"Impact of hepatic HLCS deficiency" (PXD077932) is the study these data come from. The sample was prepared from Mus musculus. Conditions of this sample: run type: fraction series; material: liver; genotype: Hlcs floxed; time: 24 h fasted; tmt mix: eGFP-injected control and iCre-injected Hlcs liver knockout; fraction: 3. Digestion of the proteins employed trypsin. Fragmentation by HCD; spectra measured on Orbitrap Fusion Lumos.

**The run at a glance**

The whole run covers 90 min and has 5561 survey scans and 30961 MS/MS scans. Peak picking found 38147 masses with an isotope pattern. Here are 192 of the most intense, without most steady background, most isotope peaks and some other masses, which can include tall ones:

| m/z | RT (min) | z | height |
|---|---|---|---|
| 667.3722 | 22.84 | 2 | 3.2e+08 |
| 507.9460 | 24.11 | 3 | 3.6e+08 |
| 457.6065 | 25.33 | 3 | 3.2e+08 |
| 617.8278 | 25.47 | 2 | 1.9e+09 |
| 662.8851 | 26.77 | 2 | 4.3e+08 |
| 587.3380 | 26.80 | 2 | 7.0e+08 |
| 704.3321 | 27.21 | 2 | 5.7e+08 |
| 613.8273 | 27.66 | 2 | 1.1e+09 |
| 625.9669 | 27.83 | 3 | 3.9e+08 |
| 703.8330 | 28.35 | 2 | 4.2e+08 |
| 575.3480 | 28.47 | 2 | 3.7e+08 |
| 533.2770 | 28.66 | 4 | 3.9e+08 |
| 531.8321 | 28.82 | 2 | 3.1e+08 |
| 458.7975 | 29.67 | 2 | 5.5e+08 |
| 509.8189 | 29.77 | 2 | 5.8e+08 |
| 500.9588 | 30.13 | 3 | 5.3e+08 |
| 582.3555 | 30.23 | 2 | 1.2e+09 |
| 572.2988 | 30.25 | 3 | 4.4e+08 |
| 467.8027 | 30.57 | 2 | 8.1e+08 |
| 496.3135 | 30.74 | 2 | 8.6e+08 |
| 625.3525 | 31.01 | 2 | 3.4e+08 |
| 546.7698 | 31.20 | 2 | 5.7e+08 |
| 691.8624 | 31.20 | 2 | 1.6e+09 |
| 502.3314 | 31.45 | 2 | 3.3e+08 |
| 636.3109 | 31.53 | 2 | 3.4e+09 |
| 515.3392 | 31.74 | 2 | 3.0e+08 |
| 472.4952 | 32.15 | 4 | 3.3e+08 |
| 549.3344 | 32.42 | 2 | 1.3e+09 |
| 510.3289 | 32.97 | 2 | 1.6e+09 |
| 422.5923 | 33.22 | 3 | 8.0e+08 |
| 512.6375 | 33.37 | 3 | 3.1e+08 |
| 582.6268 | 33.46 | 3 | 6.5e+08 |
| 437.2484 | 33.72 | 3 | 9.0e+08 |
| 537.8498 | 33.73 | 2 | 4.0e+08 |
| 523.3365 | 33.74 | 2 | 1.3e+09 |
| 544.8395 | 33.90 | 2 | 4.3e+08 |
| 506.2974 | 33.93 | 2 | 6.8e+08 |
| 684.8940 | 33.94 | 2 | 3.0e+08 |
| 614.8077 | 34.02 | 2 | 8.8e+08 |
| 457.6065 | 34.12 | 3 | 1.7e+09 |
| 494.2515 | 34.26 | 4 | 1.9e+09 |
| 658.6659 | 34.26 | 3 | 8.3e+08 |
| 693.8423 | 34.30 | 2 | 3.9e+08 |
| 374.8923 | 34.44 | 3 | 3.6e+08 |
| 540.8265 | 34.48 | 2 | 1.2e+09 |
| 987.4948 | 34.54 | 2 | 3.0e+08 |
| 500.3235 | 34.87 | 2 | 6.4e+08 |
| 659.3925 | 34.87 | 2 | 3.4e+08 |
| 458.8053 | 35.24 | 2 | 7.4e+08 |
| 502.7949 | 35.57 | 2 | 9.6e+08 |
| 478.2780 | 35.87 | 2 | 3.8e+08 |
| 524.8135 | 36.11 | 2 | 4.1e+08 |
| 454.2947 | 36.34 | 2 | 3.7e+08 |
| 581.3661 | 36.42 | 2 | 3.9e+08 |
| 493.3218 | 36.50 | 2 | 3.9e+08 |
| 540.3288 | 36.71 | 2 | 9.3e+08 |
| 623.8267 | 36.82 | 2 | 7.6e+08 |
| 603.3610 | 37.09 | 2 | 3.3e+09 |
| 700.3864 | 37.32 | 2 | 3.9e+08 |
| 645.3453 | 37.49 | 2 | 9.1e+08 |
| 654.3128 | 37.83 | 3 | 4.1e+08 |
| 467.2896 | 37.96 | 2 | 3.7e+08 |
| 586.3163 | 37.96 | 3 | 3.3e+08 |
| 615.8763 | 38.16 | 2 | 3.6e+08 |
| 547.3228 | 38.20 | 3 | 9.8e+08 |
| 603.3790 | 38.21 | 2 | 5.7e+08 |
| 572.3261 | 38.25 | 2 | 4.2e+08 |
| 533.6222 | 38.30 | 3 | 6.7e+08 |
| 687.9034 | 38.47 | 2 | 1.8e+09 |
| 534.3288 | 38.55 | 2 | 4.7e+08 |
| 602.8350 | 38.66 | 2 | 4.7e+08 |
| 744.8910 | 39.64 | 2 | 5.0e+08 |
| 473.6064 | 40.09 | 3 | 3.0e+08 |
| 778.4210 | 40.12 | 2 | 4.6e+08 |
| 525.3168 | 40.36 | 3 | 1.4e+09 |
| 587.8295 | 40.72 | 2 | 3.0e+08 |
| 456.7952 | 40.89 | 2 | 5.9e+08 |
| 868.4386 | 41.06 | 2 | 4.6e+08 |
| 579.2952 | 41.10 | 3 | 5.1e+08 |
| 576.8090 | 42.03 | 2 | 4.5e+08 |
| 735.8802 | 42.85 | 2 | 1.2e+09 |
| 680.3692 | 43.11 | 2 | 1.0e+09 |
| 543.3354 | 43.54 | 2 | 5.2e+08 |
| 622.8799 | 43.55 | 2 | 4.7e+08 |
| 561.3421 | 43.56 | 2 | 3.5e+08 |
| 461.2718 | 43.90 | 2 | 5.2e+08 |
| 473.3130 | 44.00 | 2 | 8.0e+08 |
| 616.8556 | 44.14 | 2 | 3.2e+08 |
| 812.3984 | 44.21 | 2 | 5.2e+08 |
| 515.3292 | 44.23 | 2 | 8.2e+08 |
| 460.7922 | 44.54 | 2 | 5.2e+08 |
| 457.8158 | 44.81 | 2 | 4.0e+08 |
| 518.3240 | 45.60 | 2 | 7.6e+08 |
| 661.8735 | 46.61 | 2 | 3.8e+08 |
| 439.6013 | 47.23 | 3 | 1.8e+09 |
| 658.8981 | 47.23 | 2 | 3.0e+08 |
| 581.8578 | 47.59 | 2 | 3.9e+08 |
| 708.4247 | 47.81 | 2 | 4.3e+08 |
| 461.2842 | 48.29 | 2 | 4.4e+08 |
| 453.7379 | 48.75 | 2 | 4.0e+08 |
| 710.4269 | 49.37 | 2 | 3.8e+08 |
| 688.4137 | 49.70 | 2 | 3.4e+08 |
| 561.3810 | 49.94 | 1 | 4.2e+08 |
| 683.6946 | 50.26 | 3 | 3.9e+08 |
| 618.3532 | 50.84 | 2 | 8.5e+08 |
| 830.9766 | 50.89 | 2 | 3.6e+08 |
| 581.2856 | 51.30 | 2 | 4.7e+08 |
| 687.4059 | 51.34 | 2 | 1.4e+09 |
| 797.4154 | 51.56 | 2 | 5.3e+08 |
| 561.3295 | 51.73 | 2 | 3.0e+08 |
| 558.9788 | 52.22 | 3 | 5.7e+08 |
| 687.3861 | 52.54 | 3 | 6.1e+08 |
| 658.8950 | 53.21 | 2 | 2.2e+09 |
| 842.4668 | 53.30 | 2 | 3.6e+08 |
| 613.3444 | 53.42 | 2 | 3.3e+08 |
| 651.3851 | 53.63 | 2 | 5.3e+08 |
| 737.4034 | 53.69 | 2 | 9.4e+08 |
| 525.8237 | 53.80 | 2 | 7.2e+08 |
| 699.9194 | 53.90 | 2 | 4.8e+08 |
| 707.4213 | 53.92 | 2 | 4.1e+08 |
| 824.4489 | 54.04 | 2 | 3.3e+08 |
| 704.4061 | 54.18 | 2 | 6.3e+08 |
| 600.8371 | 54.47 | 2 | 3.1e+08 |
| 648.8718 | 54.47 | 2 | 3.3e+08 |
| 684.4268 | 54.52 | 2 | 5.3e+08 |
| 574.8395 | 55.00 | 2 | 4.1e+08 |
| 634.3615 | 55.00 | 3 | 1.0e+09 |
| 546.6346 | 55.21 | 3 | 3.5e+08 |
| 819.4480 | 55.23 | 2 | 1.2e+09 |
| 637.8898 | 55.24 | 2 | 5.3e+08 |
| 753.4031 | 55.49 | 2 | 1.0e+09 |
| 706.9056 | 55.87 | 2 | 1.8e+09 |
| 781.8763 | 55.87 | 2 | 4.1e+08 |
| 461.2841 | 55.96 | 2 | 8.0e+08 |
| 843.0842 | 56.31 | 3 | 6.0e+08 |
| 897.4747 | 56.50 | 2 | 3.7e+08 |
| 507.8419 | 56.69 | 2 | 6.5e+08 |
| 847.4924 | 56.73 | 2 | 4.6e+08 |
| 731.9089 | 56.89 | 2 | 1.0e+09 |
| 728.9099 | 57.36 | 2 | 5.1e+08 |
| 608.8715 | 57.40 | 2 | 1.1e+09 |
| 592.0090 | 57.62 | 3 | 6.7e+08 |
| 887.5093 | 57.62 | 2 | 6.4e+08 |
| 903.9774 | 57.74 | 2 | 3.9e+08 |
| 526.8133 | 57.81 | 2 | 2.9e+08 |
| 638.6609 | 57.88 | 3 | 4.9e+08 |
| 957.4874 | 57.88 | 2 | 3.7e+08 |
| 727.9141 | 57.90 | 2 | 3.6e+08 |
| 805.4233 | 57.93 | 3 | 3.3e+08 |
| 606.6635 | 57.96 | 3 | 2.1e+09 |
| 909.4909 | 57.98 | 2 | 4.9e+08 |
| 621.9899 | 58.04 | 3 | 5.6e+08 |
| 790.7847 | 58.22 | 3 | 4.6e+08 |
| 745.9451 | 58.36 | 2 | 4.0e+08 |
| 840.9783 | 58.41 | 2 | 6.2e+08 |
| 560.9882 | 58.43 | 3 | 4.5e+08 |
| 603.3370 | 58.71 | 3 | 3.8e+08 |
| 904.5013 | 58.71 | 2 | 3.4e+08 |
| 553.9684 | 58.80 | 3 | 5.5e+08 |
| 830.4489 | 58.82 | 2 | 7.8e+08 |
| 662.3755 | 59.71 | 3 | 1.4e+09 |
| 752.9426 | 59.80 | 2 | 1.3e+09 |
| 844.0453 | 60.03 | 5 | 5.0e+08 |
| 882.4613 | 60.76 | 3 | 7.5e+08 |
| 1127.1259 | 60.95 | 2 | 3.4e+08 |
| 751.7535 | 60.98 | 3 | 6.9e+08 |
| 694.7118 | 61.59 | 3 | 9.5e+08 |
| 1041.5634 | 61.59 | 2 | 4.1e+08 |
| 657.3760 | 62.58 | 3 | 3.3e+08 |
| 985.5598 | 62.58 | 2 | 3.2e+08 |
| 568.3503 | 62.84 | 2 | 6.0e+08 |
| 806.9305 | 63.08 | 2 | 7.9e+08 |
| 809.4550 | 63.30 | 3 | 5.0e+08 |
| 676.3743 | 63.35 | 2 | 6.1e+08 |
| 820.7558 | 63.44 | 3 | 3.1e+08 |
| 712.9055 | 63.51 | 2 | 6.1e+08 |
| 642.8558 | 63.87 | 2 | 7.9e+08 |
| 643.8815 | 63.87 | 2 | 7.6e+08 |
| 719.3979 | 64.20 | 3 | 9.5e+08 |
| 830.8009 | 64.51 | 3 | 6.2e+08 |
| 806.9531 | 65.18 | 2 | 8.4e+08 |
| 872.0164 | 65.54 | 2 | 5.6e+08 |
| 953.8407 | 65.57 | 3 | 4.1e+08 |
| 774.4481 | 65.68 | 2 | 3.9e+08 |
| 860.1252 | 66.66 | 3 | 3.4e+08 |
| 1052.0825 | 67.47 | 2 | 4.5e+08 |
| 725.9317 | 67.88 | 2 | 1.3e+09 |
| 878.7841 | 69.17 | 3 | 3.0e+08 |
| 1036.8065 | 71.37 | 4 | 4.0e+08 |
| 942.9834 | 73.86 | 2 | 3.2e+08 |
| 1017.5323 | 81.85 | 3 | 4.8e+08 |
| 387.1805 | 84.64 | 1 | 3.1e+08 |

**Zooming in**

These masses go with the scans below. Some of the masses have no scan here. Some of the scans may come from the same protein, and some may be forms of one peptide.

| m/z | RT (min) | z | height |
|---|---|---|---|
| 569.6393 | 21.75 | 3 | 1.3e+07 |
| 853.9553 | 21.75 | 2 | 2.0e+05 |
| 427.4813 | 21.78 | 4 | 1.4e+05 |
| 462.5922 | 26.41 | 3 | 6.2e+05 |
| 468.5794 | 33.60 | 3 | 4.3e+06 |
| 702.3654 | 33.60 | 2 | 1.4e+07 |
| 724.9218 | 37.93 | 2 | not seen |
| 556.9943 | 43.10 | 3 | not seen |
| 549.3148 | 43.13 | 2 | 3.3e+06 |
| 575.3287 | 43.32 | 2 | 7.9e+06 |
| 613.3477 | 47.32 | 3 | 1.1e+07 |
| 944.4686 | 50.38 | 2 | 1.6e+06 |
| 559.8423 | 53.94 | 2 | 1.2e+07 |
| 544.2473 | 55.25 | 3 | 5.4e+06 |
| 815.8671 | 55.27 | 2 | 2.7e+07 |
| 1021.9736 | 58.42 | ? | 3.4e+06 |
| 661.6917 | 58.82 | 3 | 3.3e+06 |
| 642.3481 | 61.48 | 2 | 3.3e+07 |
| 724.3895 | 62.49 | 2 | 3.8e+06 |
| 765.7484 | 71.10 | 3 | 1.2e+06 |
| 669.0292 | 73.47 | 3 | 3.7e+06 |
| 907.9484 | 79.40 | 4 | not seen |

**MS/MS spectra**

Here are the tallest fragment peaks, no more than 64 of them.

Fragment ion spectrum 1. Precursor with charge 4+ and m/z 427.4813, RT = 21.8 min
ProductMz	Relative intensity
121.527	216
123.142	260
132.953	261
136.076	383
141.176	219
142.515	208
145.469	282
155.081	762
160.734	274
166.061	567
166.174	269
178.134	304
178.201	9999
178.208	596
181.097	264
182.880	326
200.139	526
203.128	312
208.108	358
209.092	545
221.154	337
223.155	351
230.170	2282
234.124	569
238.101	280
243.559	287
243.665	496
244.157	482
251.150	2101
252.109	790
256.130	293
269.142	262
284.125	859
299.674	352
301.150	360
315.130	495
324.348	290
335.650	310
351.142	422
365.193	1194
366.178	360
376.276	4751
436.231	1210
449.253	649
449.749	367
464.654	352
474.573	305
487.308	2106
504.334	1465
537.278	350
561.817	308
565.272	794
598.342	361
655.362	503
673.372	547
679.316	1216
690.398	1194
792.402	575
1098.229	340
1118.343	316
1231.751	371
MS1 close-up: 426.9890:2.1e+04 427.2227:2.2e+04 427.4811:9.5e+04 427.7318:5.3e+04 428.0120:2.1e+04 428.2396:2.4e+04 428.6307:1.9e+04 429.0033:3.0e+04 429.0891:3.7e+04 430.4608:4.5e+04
Assignments:
y1	376.276
tag ion	230.170
y2-NH3	487.308
b2	251.150
y2	504.334
b6	679.316
b4	436.231
b3	365.193
y4	690.398
internal PGE	284.125
b5	565.272
y6-H2O++	449.253
b7	792.402
y4-NH3	673.372
internal NAE	315.130
y2-NH3++	244.157
y6-NH3++	449.749
a2	223.155
a5	537.278
Best match: IHNAENIQPGEQK[TMT6plex] (very high, 99%)

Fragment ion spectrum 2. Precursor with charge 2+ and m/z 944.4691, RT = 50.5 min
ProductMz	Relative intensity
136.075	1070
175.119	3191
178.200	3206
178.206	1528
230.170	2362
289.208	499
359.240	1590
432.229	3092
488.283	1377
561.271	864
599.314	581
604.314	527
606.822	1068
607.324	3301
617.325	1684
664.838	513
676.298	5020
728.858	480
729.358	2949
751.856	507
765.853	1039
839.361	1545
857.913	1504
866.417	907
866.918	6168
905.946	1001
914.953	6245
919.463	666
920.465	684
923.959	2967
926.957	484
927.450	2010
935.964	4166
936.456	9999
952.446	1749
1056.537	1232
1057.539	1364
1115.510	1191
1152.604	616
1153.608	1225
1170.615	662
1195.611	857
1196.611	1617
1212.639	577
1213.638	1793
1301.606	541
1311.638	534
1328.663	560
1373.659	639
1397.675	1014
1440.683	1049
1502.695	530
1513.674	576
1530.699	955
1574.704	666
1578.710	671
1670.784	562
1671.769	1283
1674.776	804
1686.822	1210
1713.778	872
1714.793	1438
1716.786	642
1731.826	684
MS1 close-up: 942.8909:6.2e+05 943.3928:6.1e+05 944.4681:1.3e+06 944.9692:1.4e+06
Assignments:
b4	676.298
y1	175.119
b2	432.229
tag ion	230.170
b6	952.446
y5	617.325
y3	359.240
b5	839.361
y4	488.283
b7	1115.510
Y immonium	136.075
y9++	606.822
b3	561.271
y9-NH3	1195.611
y7-NH3 isotope	920.465
y7-NH3	919.463
y5-H2O	599.314
y9	1212.639
a1	289.208
y11++	728.858
Best match: [TMT6plex]-SDEDYLYREELAR (very high, 99%)

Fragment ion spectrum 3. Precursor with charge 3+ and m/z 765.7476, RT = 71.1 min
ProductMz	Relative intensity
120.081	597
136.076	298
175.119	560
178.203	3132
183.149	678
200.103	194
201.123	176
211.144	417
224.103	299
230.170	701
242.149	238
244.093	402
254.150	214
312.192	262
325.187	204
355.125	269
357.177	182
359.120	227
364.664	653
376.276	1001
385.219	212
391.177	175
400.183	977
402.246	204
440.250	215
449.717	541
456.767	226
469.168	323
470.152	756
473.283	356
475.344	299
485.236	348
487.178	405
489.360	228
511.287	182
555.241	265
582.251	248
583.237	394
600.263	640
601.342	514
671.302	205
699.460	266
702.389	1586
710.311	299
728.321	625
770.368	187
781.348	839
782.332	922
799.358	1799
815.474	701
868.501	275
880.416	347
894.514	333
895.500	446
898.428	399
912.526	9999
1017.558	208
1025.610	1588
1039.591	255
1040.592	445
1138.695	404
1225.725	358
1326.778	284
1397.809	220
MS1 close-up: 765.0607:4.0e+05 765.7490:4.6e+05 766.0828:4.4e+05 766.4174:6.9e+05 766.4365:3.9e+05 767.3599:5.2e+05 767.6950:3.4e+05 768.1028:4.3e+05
Assignments:
y8	912.526
b7	799.358
y9	1025.610
y6	702.389
b7-NH3	782.332
b7-H2O	781.348
b4-NH3	470.152
y7	815.474
internal LP-CO	183.149
b5	600.263
b6	728.321
y1	175.119
y5	601.342
y8-NH3	895.500
internal LP	211.144
b4	487.178
y10	1138.695
b2	244.093
b8	898.428
b5-NH3	583.237
y11	1225.725
y4	473.283
internal QDIQ	485.236
b8-H2O	880.416
y8-H2O	894.514
b4-H2O	469.168
b6-H2O	710.311
y12	1326.778
b3-NH3	355.125
internal PLT	312.192
b5-H2O	582.251
internal IQ	242.149
internal DQD	359.120
y8++	456.767
y13	1397.809
internal PLTQ	440.250
y3-NH3	385.219
y3	402.246
internal QA	200.103
internal QDI	357.177
internal PLTQA	511.287
internal SL	201.123
Best match: QDQDIQAVATSLLPLTQANLR (very high, 99%)

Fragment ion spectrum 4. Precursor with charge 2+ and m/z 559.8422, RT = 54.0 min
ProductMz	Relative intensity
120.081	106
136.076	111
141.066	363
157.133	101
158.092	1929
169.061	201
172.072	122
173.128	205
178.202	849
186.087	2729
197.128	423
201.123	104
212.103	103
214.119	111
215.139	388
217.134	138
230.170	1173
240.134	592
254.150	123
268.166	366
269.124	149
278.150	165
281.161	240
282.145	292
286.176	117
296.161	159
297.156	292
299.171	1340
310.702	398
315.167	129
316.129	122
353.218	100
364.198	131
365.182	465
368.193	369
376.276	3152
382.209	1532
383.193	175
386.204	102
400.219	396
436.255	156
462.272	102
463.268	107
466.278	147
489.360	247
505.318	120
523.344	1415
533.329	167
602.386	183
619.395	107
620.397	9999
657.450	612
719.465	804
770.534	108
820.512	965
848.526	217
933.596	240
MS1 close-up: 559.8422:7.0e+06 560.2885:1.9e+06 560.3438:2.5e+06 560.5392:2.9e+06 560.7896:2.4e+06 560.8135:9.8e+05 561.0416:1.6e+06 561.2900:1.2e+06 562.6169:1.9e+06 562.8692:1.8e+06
Assignments:
y3	620.397
y1	376.276
b2	186.087
a2	158.092
b4-H2O	382.209
y2	523.344
b3	299.171
tag ion	230.170
y5	820.512
y4	719.465
internal VP	197.128
b4	400.219
internal IT	215.139
internal AIT-H2O	268.166
b3-NH3	282.145
b3-H2O	281.161
y6	933.596
internal TV-CO	173.128
b2-NH3	169.061
y3-H2O	602.386
b4-NH3	383.193
internal AIT	286.176
F immonium	120.081
internal TV	201.123
Best match: NAITVPFK[TMT6plex] (very high, 99%)

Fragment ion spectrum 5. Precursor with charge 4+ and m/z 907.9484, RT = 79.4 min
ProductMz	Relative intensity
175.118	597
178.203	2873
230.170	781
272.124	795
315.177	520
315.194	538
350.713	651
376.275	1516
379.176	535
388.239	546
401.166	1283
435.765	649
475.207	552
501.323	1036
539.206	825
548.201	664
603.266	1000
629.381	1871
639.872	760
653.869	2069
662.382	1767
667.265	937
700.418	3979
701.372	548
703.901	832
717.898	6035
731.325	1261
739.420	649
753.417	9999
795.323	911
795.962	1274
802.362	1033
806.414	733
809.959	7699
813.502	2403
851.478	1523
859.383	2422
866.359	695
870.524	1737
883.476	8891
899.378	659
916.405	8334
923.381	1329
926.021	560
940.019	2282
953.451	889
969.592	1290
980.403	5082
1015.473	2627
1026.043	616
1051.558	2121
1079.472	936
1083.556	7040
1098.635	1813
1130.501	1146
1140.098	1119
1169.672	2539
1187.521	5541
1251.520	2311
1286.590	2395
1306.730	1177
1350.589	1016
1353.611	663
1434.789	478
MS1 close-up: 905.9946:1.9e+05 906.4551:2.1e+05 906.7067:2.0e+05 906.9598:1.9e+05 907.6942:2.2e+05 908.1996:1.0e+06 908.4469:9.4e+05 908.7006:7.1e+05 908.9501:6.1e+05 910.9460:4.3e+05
Assignments:
b13++	753.417
b15++	883.476
y9-CH4SO	916.405
b14++	809.959
b19++	1083.556
b12++	717.898
y12-CH4SO	1187.521
y9	980.403
b5	700.418
y10-CH4SO	1015.473
b10	1169.672
y8-CH4SO	859.383
b6	813.502
y13-CH4SO	1286.590
y12	1251.520
b16++	940.019
b11++	653.869
b4	629.381
b9	1098.635
b7	870.524
y8	923.381
b8	969.592
internal IGDD	401.166
y6-CH4SO	731.325
b11	1306.730
y11-CH4SO	1130.501
b20++	1140.098
b3	501.323
y7-CH4SO	802.362
y13	1350.589
y5-CH4SO	603.266
y5	667.265
y10	1079.472
y6	795.323
y4	539.206
internal VGD	272.124
tag ion	230.170
y7	866.359
b18++	1026.043
y1	175.118
y4-CH4SO	475.207
b2	388.239
y3	379.176
y3-CH4SO	315.177
b12	1434.789
Best match: [TMT6plex]-SALQAIGVEAHQAIM[Oxidation]IGDDIVGDVGGAQQC[Carbamidomethyl]GM[Oxidation]R (very high, 99%)

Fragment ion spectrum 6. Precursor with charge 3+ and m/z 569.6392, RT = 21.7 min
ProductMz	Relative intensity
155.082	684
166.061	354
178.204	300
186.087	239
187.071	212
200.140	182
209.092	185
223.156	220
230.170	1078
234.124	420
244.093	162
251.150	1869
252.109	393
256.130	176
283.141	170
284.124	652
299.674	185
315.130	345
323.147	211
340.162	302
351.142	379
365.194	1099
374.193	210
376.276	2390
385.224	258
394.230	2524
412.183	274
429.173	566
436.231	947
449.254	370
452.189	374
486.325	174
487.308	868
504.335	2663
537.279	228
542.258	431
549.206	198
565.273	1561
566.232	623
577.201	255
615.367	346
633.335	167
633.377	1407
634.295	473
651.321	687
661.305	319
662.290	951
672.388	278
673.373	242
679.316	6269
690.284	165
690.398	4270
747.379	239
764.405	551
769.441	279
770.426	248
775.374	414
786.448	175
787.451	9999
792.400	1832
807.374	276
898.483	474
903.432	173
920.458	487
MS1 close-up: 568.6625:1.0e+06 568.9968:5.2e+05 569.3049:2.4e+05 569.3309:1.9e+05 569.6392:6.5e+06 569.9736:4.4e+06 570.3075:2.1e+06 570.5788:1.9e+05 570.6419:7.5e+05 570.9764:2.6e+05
Same neutral mass as scan 1, in a different charge state and at about the same time. Recurring here: that scan's b3, b4, b5, b6, b7, y1, y2 and y4.
Assignments:
y5	787.451
b6	679.316
y4	690.398
y2	504.335
y5++	394.230
y1	376.276
b2	251.150
b7	792.400
b5	565.273
y3	633.377
b3	365.194
tag ion	230.170
b6-NH3	662.290
b4	436.231
y2-NH3	487.308
a6	651.321
internal PG	155.082
internal PGE	284.124
internal NAEN	429.173
a7	764.405
b8	920.458
y6-NH3	898.483
b7-NH3	775.374
internal HN	252.109
internal HNAE	452.189
y6-H2O++	449.254
y3-H2O	615.367
internal NAE	315.130
b6-H2O	661.305
b6++	340.162
y5-H2O	769.441
y4-H2O	672.388
internal QPGE	412.183
y5-H2O++	385.224
y5-NH3	770.426
y4-NH3	673.373
internal NA	186.087
a5	537.279
a2	223.156
internal GE	187.071
internal HNA	323.147
y2-H2O	486.325
b8-NH3	903.432
b5++	283.141
internal EN	244.093
Best match: IHNAENIQPGEQK[TMT6plex] (very high, 99%)

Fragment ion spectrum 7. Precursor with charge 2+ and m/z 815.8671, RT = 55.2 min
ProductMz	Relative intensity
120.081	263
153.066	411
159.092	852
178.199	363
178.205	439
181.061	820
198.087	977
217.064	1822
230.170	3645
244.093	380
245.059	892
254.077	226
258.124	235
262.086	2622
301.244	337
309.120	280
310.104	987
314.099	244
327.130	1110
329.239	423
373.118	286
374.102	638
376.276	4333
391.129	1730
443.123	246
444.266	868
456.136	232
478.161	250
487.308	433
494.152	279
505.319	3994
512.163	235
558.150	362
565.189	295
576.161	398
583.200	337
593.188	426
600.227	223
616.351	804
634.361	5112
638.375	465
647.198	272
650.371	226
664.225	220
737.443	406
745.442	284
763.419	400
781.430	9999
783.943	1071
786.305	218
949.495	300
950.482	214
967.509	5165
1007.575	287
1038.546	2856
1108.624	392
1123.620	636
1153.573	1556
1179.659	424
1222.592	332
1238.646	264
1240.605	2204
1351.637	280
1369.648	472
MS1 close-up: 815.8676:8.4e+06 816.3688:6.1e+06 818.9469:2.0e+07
Assignments:
y4	781.430
y5	967.509
y3	634.361
y1	376.276
y2	505.319
tag ion	230.170
y6	1038.546
b2	262.086
y8	1240.605
b3	391.129
y7	1153.573
b3-CH4SO	327.130
b2-CH4SO	198.087
b2-NH3	245.059
W immonium	159.092
y3-H2O	616.351
b3-NH3	374.102
y9	1369.648
y2-H2O	487.308
b5	593.188
y4-H2O	763.419
b5-NH3	576.161
internal NE	244.093
y8-H2O	1222.592
y5-H2O	949.495
a5	565.189
b3-H2O	373.118
y9-H2O	1351.637
b6-NH3	647.198
F immonium	120.081
b4	478.161
internal AW	258.124
b6-CH4SO	600.227
b6	664.225
b7-CH4SO	786.305
y5-NH3	950.482
Best match: M[Oxidation]NESDAWFEEK[TMT6plex] (very high, 99%)

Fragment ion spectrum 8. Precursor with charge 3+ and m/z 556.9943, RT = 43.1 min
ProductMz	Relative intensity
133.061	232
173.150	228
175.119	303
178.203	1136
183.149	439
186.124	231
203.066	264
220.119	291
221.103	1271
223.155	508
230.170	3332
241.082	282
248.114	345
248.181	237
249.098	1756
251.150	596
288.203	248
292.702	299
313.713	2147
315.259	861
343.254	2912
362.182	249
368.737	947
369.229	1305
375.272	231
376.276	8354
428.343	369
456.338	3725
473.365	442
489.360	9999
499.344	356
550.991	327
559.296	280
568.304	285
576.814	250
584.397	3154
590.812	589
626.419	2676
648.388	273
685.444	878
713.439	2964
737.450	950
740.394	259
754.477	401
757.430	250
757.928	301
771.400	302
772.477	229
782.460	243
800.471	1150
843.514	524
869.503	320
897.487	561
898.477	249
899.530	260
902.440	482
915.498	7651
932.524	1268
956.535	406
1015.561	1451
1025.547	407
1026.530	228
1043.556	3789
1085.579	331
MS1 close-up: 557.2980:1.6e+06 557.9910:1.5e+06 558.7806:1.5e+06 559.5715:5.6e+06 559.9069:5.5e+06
Assignments:
y2	489.360
y1	376.276
b6	915.498
b7	1043.556
b2	456.338
tag ion	230.170
b3	584.397
b4	713.439
b1	343.254
y3	626.419
y3++	313.713
a7	1015.561
y4-NH3++	369.229
b5	800.471
y4-NH3	737.450
a4	685.444
a1	315.259
internal HL	251.150
b8++	590.812
b6-H2O	897.487
internal HL-CO	223.155
b7-H2O	1025.547
y6	956.535
y4	754.477
a2	428.343
y7	1085.579
prec-H2O+++	550.991
y5	869.503
internal SD	203.066
b6-NH3	898.477
b5-H2O	782.460
a5	772.477
b7-NH3	1026.530
Best match: [TMT6plex]-LIQESDQHLK[TMT6plex] (very high, 99%)

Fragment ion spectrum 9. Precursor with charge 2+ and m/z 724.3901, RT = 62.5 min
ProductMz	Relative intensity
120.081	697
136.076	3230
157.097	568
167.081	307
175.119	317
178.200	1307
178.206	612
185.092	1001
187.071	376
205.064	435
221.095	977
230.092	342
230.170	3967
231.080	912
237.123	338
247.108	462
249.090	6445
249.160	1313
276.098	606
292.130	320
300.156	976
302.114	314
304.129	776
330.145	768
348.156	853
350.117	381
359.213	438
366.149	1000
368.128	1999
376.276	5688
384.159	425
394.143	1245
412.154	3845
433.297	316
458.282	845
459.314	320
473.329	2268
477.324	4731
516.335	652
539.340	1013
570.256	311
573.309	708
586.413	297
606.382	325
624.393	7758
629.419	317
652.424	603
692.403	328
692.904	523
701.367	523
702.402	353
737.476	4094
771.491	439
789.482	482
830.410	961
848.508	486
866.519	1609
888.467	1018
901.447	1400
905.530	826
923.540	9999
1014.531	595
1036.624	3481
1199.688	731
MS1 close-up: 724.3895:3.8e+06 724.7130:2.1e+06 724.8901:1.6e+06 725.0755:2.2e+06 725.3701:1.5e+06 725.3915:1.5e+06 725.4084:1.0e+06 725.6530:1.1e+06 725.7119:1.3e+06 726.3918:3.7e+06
Assignments:
y6	923.540
y3	624.393
b2	249.090
y1	376.276
y2	477.324
y4	737.476
tag ion	230.170
b3	412.154
y7	1036.624
Y immonium	136.076
y5	866.519
b3-H2O	394.143
b2-CH4SO	185.092
a2	221.095
internal IGE	300.156
b2-H2O	231.080
b3-CH4SO	348.156
y6-H2O	905.530
y8	1199.688
F immonium	120.081
y5-H2O	848.508
a3	384.159
internal GE	187.071
y3-H2O	606.382
y2-H2O	459.314
Best match: M[Oxidation]TYIGEIFTK[TMT6plex] (very high, 99%)

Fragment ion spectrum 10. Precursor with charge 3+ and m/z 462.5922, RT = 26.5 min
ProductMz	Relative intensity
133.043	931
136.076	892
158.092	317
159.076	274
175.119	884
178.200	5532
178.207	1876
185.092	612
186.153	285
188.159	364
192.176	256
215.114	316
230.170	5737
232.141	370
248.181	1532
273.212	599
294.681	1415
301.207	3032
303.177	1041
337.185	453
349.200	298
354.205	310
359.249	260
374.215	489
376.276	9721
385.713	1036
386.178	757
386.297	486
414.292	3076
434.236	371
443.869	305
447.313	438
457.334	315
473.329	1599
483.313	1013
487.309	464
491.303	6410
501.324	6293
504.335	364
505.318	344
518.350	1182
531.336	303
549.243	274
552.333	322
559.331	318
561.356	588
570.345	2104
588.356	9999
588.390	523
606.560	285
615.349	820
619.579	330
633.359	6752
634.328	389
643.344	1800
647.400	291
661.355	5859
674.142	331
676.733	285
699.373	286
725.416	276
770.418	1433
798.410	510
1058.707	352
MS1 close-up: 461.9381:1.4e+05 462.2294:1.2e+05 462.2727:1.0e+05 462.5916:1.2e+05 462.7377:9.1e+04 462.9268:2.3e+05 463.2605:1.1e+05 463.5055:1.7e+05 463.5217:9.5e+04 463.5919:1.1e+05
Assignments:
y3	588.356
y1	376.276
a4	633.359
y2	491.303
b3	501.324
b4	661.355
tag ion	230.170
b2	414.292
b1	301.207
y3-H2O	570.345
b4-H2O	643.344
a3	473.329
a5	770.418
y3++	294.681
b3-H2O	483.313
C(cam) immonium	133.043
a1	273.212
b5	798.410
a2	386.297
y4-H2O++	354.205
y4	725.416
y1-NH3	359.249
Best match: [TMT6plex]-ALSC[Carbamidomethyl]HPDK[TMT6plex] (very high, 99%)

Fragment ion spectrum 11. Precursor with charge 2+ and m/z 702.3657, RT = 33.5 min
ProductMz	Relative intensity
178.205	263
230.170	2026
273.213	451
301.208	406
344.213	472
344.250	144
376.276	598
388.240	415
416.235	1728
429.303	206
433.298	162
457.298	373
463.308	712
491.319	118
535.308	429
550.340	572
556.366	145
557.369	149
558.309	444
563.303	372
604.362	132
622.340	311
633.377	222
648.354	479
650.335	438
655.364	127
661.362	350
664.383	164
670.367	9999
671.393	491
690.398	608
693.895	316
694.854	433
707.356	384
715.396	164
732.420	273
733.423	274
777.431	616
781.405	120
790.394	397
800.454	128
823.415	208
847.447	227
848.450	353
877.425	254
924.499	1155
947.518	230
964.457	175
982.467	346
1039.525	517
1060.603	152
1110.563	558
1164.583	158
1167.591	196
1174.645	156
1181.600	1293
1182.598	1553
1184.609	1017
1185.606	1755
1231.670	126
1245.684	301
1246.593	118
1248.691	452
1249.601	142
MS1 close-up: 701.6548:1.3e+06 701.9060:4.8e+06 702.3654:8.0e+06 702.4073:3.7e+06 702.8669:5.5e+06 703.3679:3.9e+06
Assignments:
prec-CH4SO++	670.367
tag ion	230.170
b2	416.235
y7-CH4SO	924.499
y2	463.308
y6-CH4SO	777.431
y5-CH4SO	690.398
y1	376.276
y3	550.340
y8-CH4SO	1039.525
a1	273.213
b4	650.335
a3	535.308
a2	388.240
b1	301.208
b6-CH4SO	790.394
b5	707.356
b3	563.303
a4	622.340
b7-CH4SO	877.425
y4-CH4SO	633.377
y6-H2O	823.415
b8-CH4SO	964.457
Best match: [TMT6plex]-ADFSGM[Oxidation]SSK[TMT6plex] (very high, 99%)
Probably co-isolated: [TMT6plex]-NLVDQGNGK[TMT6plex], 2+, precursor 701.91. Ions: y2 433.298, b2 457.298, b3 556.366, y4 604.362, b4 671.393, y5 732.420, y6 847.447

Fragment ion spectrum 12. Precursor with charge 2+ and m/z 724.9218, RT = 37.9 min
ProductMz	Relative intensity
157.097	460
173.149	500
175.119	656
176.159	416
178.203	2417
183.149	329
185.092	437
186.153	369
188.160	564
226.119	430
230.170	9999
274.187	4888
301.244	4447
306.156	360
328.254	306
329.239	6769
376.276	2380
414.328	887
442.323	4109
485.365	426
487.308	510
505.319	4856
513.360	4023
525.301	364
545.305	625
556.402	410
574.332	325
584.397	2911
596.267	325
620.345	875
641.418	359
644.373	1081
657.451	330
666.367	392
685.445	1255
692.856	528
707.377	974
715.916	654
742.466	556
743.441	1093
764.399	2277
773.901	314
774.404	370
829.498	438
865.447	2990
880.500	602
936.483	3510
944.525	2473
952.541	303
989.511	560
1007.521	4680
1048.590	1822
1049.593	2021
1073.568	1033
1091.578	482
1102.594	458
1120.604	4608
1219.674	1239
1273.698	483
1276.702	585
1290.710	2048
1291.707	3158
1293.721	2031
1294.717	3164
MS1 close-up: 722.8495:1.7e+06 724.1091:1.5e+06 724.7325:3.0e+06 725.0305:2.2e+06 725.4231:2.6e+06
Assignments:
tag ion	230.170
b1	329.239
y2	505.319
y8	1007.521
y9	1120.604
a1	301.244
b2	442.323
b3	513.360
y7	936.483
y6	865.447
b4	584.397
b8	944.525
y1	376.276
y5	764.399
b5	685.445
b9	1073.568
y4	707.377
a2	414.328
y3	620.345
prec-H2O++	715.916
y8-H2O	989.511
b6	742.466
y2-H2O	487.308
y9-H2O	1102.594
b7	829.498
a3	485.365
a4	556.402
a5	657.451
Best match: [TMT6plex]-VIAATGSDEK[TMT6plex] (very high, 99%)

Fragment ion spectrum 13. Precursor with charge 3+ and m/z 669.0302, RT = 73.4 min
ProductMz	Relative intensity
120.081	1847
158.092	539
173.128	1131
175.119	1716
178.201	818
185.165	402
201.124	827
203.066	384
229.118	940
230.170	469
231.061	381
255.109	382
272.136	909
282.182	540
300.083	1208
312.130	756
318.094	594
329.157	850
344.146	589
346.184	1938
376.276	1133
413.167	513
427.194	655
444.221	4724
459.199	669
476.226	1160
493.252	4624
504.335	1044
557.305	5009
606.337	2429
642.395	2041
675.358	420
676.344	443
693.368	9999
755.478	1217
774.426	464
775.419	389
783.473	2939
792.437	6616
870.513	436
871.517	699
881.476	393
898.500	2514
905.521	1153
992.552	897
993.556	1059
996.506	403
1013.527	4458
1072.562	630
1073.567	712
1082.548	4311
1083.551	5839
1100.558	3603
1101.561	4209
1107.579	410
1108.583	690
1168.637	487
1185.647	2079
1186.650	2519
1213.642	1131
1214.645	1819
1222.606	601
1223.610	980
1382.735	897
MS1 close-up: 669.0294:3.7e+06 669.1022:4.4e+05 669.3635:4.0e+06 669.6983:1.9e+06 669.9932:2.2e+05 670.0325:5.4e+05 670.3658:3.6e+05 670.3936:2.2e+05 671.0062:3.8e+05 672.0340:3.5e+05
Assignments:
b4	792.437
y5	557.305
y9	1013.527
y7	783.473
y8	898.500
F immonium	120.081
y1	175.119
y2-H2O	272.136
internal DDL	344.146
internal IPA	282.182
y1-NH3	158.092
tag ion	230.170
b4-H2O	774.426
y9-NH3	996.506
y8-NH3	881.476
b4-NH3	775.419
Best match: [TMT6plex]-MFQRAQDDLIPAVDR picked at isotope +1 (moderate, 75%)

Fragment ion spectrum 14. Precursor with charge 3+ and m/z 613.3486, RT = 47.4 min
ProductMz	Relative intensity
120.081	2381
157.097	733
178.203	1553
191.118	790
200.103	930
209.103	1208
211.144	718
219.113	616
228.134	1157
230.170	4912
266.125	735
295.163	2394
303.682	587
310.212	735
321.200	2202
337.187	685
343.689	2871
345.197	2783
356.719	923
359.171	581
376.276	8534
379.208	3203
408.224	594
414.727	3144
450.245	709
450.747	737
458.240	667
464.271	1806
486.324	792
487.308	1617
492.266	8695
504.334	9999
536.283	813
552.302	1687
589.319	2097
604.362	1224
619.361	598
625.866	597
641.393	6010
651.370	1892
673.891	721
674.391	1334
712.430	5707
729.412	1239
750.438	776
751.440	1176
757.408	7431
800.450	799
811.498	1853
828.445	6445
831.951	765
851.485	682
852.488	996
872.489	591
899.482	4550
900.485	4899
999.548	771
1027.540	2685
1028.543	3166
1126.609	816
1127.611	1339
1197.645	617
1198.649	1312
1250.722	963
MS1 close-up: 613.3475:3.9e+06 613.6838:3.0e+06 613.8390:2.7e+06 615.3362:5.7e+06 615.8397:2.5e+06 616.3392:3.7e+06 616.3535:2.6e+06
Assignments:
y2	504.334
b2	492.266
y1	376.276
b5	757.408
b6	828.445
y3	641.393
y4	712.430
tag ion	230.170
b7 isotope	900.485
b7	899.482
b8 isotope	1028.543
b1	345.197
b8	1027.540
F immonium	120.081
y3++	321.200
b3	589.319
y5	811.498
a2	464.271
y2-NH3	487.308
a5	729.412
internal AH	209.103
internal QV	228.134
internal AQ	200.103
y4++	356.719
b9	1126.609
internal PPAAAQ	536.283
a6	800.450
y2-H2O	486.324
a8	999.548
internal HQ	266.125
y11++	673.891
internal PPAA	337.187
b10	1197.645
internal PPAAA	408.224
Best match: [TMT6plex]-DFPPAAAQVAHQK[TMT6plex] (very high, 99%)

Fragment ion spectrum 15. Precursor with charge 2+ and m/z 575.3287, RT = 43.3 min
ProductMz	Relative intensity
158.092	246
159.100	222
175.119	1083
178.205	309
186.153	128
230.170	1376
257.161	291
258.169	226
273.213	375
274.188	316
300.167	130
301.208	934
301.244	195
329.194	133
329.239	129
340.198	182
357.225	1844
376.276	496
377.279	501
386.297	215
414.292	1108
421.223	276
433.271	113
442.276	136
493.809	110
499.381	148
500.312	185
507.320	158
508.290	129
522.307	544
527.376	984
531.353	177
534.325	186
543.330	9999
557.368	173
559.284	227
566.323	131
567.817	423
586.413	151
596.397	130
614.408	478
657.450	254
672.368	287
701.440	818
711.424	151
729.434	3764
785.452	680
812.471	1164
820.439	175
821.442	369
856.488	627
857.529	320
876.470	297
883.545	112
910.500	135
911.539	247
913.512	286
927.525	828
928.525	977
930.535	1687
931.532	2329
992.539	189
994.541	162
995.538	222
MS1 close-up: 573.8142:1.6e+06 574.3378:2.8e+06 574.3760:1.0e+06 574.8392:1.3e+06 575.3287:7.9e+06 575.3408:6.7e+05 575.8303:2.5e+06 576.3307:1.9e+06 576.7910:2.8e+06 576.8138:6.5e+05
Assignments:
prec-CH4SO++	543.330
b5	729.434
y3-CH4SO	357.225
tag ion	230.170
b6-CH4SO	812.471
b2	414.292
y1	175.119
b3	527.376
b1	301.208
a5	701.440
y7-CH4SO	785.452
b4	614.408
a1	273.213
y2	274.188
b6	876.470
y2-NH3	257.161
y6-CH4SO	672.368
y3	421.223
b7-CH4SO	911.539
y1-NH3	158.092
y5-CH4SO	559.284
a2	386.297
b5-H2O	711.424
a4	586.413
a3	499.381
prec-H2O++	566.323
b4-H2O	596.397
Best match: [TMT6plex]-ALLSDM[Oxidation]VR (very high, 99%)

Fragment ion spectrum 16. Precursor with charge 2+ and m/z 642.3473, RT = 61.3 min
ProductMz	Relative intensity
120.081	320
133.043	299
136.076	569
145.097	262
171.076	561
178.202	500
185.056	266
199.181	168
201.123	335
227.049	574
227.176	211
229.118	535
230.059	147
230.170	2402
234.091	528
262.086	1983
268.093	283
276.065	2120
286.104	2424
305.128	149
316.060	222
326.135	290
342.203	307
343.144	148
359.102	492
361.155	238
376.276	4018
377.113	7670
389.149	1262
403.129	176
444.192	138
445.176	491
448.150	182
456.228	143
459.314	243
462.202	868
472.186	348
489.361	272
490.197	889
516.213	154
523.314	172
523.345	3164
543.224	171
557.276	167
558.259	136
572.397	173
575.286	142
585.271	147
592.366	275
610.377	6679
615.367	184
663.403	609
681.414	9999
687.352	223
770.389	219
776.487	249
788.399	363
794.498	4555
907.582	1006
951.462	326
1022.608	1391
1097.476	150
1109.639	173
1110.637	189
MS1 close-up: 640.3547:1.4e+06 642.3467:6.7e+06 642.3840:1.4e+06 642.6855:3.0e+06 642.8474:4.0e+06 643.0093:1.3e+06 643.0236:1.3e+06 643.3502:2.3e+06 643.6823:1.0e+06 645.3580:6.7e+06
Assignments:
y4	681.414
b3	377.113
y3	610.377
y5	794.498
y1	376.276
y2	523.345
tag ion	230.170
internal C[Carbamidomethyl]D	276.065
b2	262.086
y7	1022.608
internal C[Carbamidomethyl]DL	389.149
y6	907.582
b4	490.197
a4	462.202
y4-H2O	663.403
internal DL	229.118
a2	234.091
b3-H2O	359.102
b4-H2O	472.186
internal DL-CO	201.123
F immonium	120.081
internal DLL	342.203
C(cam) immonium	133.043
y3-H2O	592.366
y5-H2O	776.487
internal LL	227.176
internal LL-CO	199.181
b5-H2O	585.271
Best match: TC[Carbamidomethyl]DLLASFK[TMT6plex] (very high, 99%)

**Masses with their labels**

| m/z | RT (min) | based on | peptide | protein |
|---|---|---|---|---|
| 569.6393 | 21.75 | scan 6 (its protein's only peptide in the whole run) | IHNAENIQPGEQK[TMT6plex] | Eif4g1 (rests on one peptide) |
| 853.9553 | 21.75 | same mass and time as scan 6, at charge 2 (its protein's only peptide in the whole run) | IHNAENIQPGEQK[TMT6plex] | Eif4g1 (rests on one peptide) |
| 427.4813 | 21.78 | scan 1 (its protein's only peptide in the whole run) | IHNAENIQPGEQK[TMT6plex] | Eif4g1 (rests on one peptide) |
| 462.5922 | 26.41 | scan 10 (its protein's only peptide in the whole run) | [TMT6plex]-ALSC[Carbamidomethyl]HPDK[TMT6plex] | Dnajc17 (rests on one peptide) |
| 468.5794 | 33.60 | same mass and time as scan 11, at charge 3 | [TMT6plex]-ADFSGM[Oxidation]SSK[TMT6plex] | Serpinb6 |
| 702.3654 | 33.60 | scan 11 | [TMT6plex]-ADFSGM[Oxidation]SSK[TMT6plex] | Serpinb6 |
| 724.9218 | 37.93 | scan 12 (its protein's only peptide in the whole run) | [TMT6plex]-VIAATGSDEK[TMT6plex] | Cryzl2 (rests on one peptide) |
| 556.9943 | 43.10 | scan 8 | [TMT6plex]-LIQESDQHLK[TMT6plex] | Tcerg1 |
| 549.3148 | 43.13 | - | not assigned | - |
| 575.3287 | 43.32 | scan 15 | [TMT6plex]-ALLSDM[Oxidation]VR | Tcerg1 |
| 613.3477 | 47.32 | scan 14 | [TMT6plex]-DFPPAAAQVAHQK[TMT6plex] | Dap |
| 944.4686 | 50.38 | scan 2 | [TMT6plex]-SDEDYLYREELAR | Por |
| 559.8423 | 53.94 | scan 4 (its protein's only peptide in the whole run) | NAITVPFK[TMT6plex] | Purb (rests on one peptide) |
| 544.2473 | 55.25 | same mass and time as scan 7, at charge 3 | M[Oxidation]NESDAWFEEK[TMT6plex] | Snx2 |
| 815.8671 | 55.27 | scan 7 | M[Oxidation]NESDAWFEEK[TMT6plex] | Snx2 |
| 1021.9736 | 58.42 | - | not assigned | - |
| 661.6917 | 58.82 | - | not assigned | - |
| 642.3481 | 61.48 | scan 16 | TC[Carbamidomethyl]DLLASFK[TMT6plex] | Serpinb6 |
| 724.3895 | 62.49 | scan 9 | M[Oxidation]TYIGEIFTK[TMT6plex] | Serpinb6 |
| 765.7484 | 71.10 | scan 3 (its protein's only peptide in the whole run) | QDQDIQAVATSLLPLTQANLR | Shfl (rests on one peptide) |
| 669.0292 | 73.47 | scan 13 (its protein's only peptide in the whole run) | [TMT6plex]-MFQRAQDDLIPAVDR picked at isotope +1 (uncertain) | Shfl, if the peptide is right (rests on one peptide) |
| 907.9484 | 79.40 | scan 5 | [TMT6plex]-SALQAIGVEAHQAIM[Oxidation]IGDDIVGDVGGAQQC[Carbamidomethyl]GM[Oxidation]R | Lhpp |

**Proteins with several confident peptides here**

- Scans 8 and 15: 2 peptides of Transcription elongation regulator 1 (Tcerg1, Q8CGF7). These scans cover residues 907-914 and 1038-1047 of its 1100 residues.
- Scans 9, 11 and 16: 3 peptides of Serpin B6 (Serpinb6, Q60854). These scans cover residues 101-109, 210-219 and 301-309 of its 378 residues.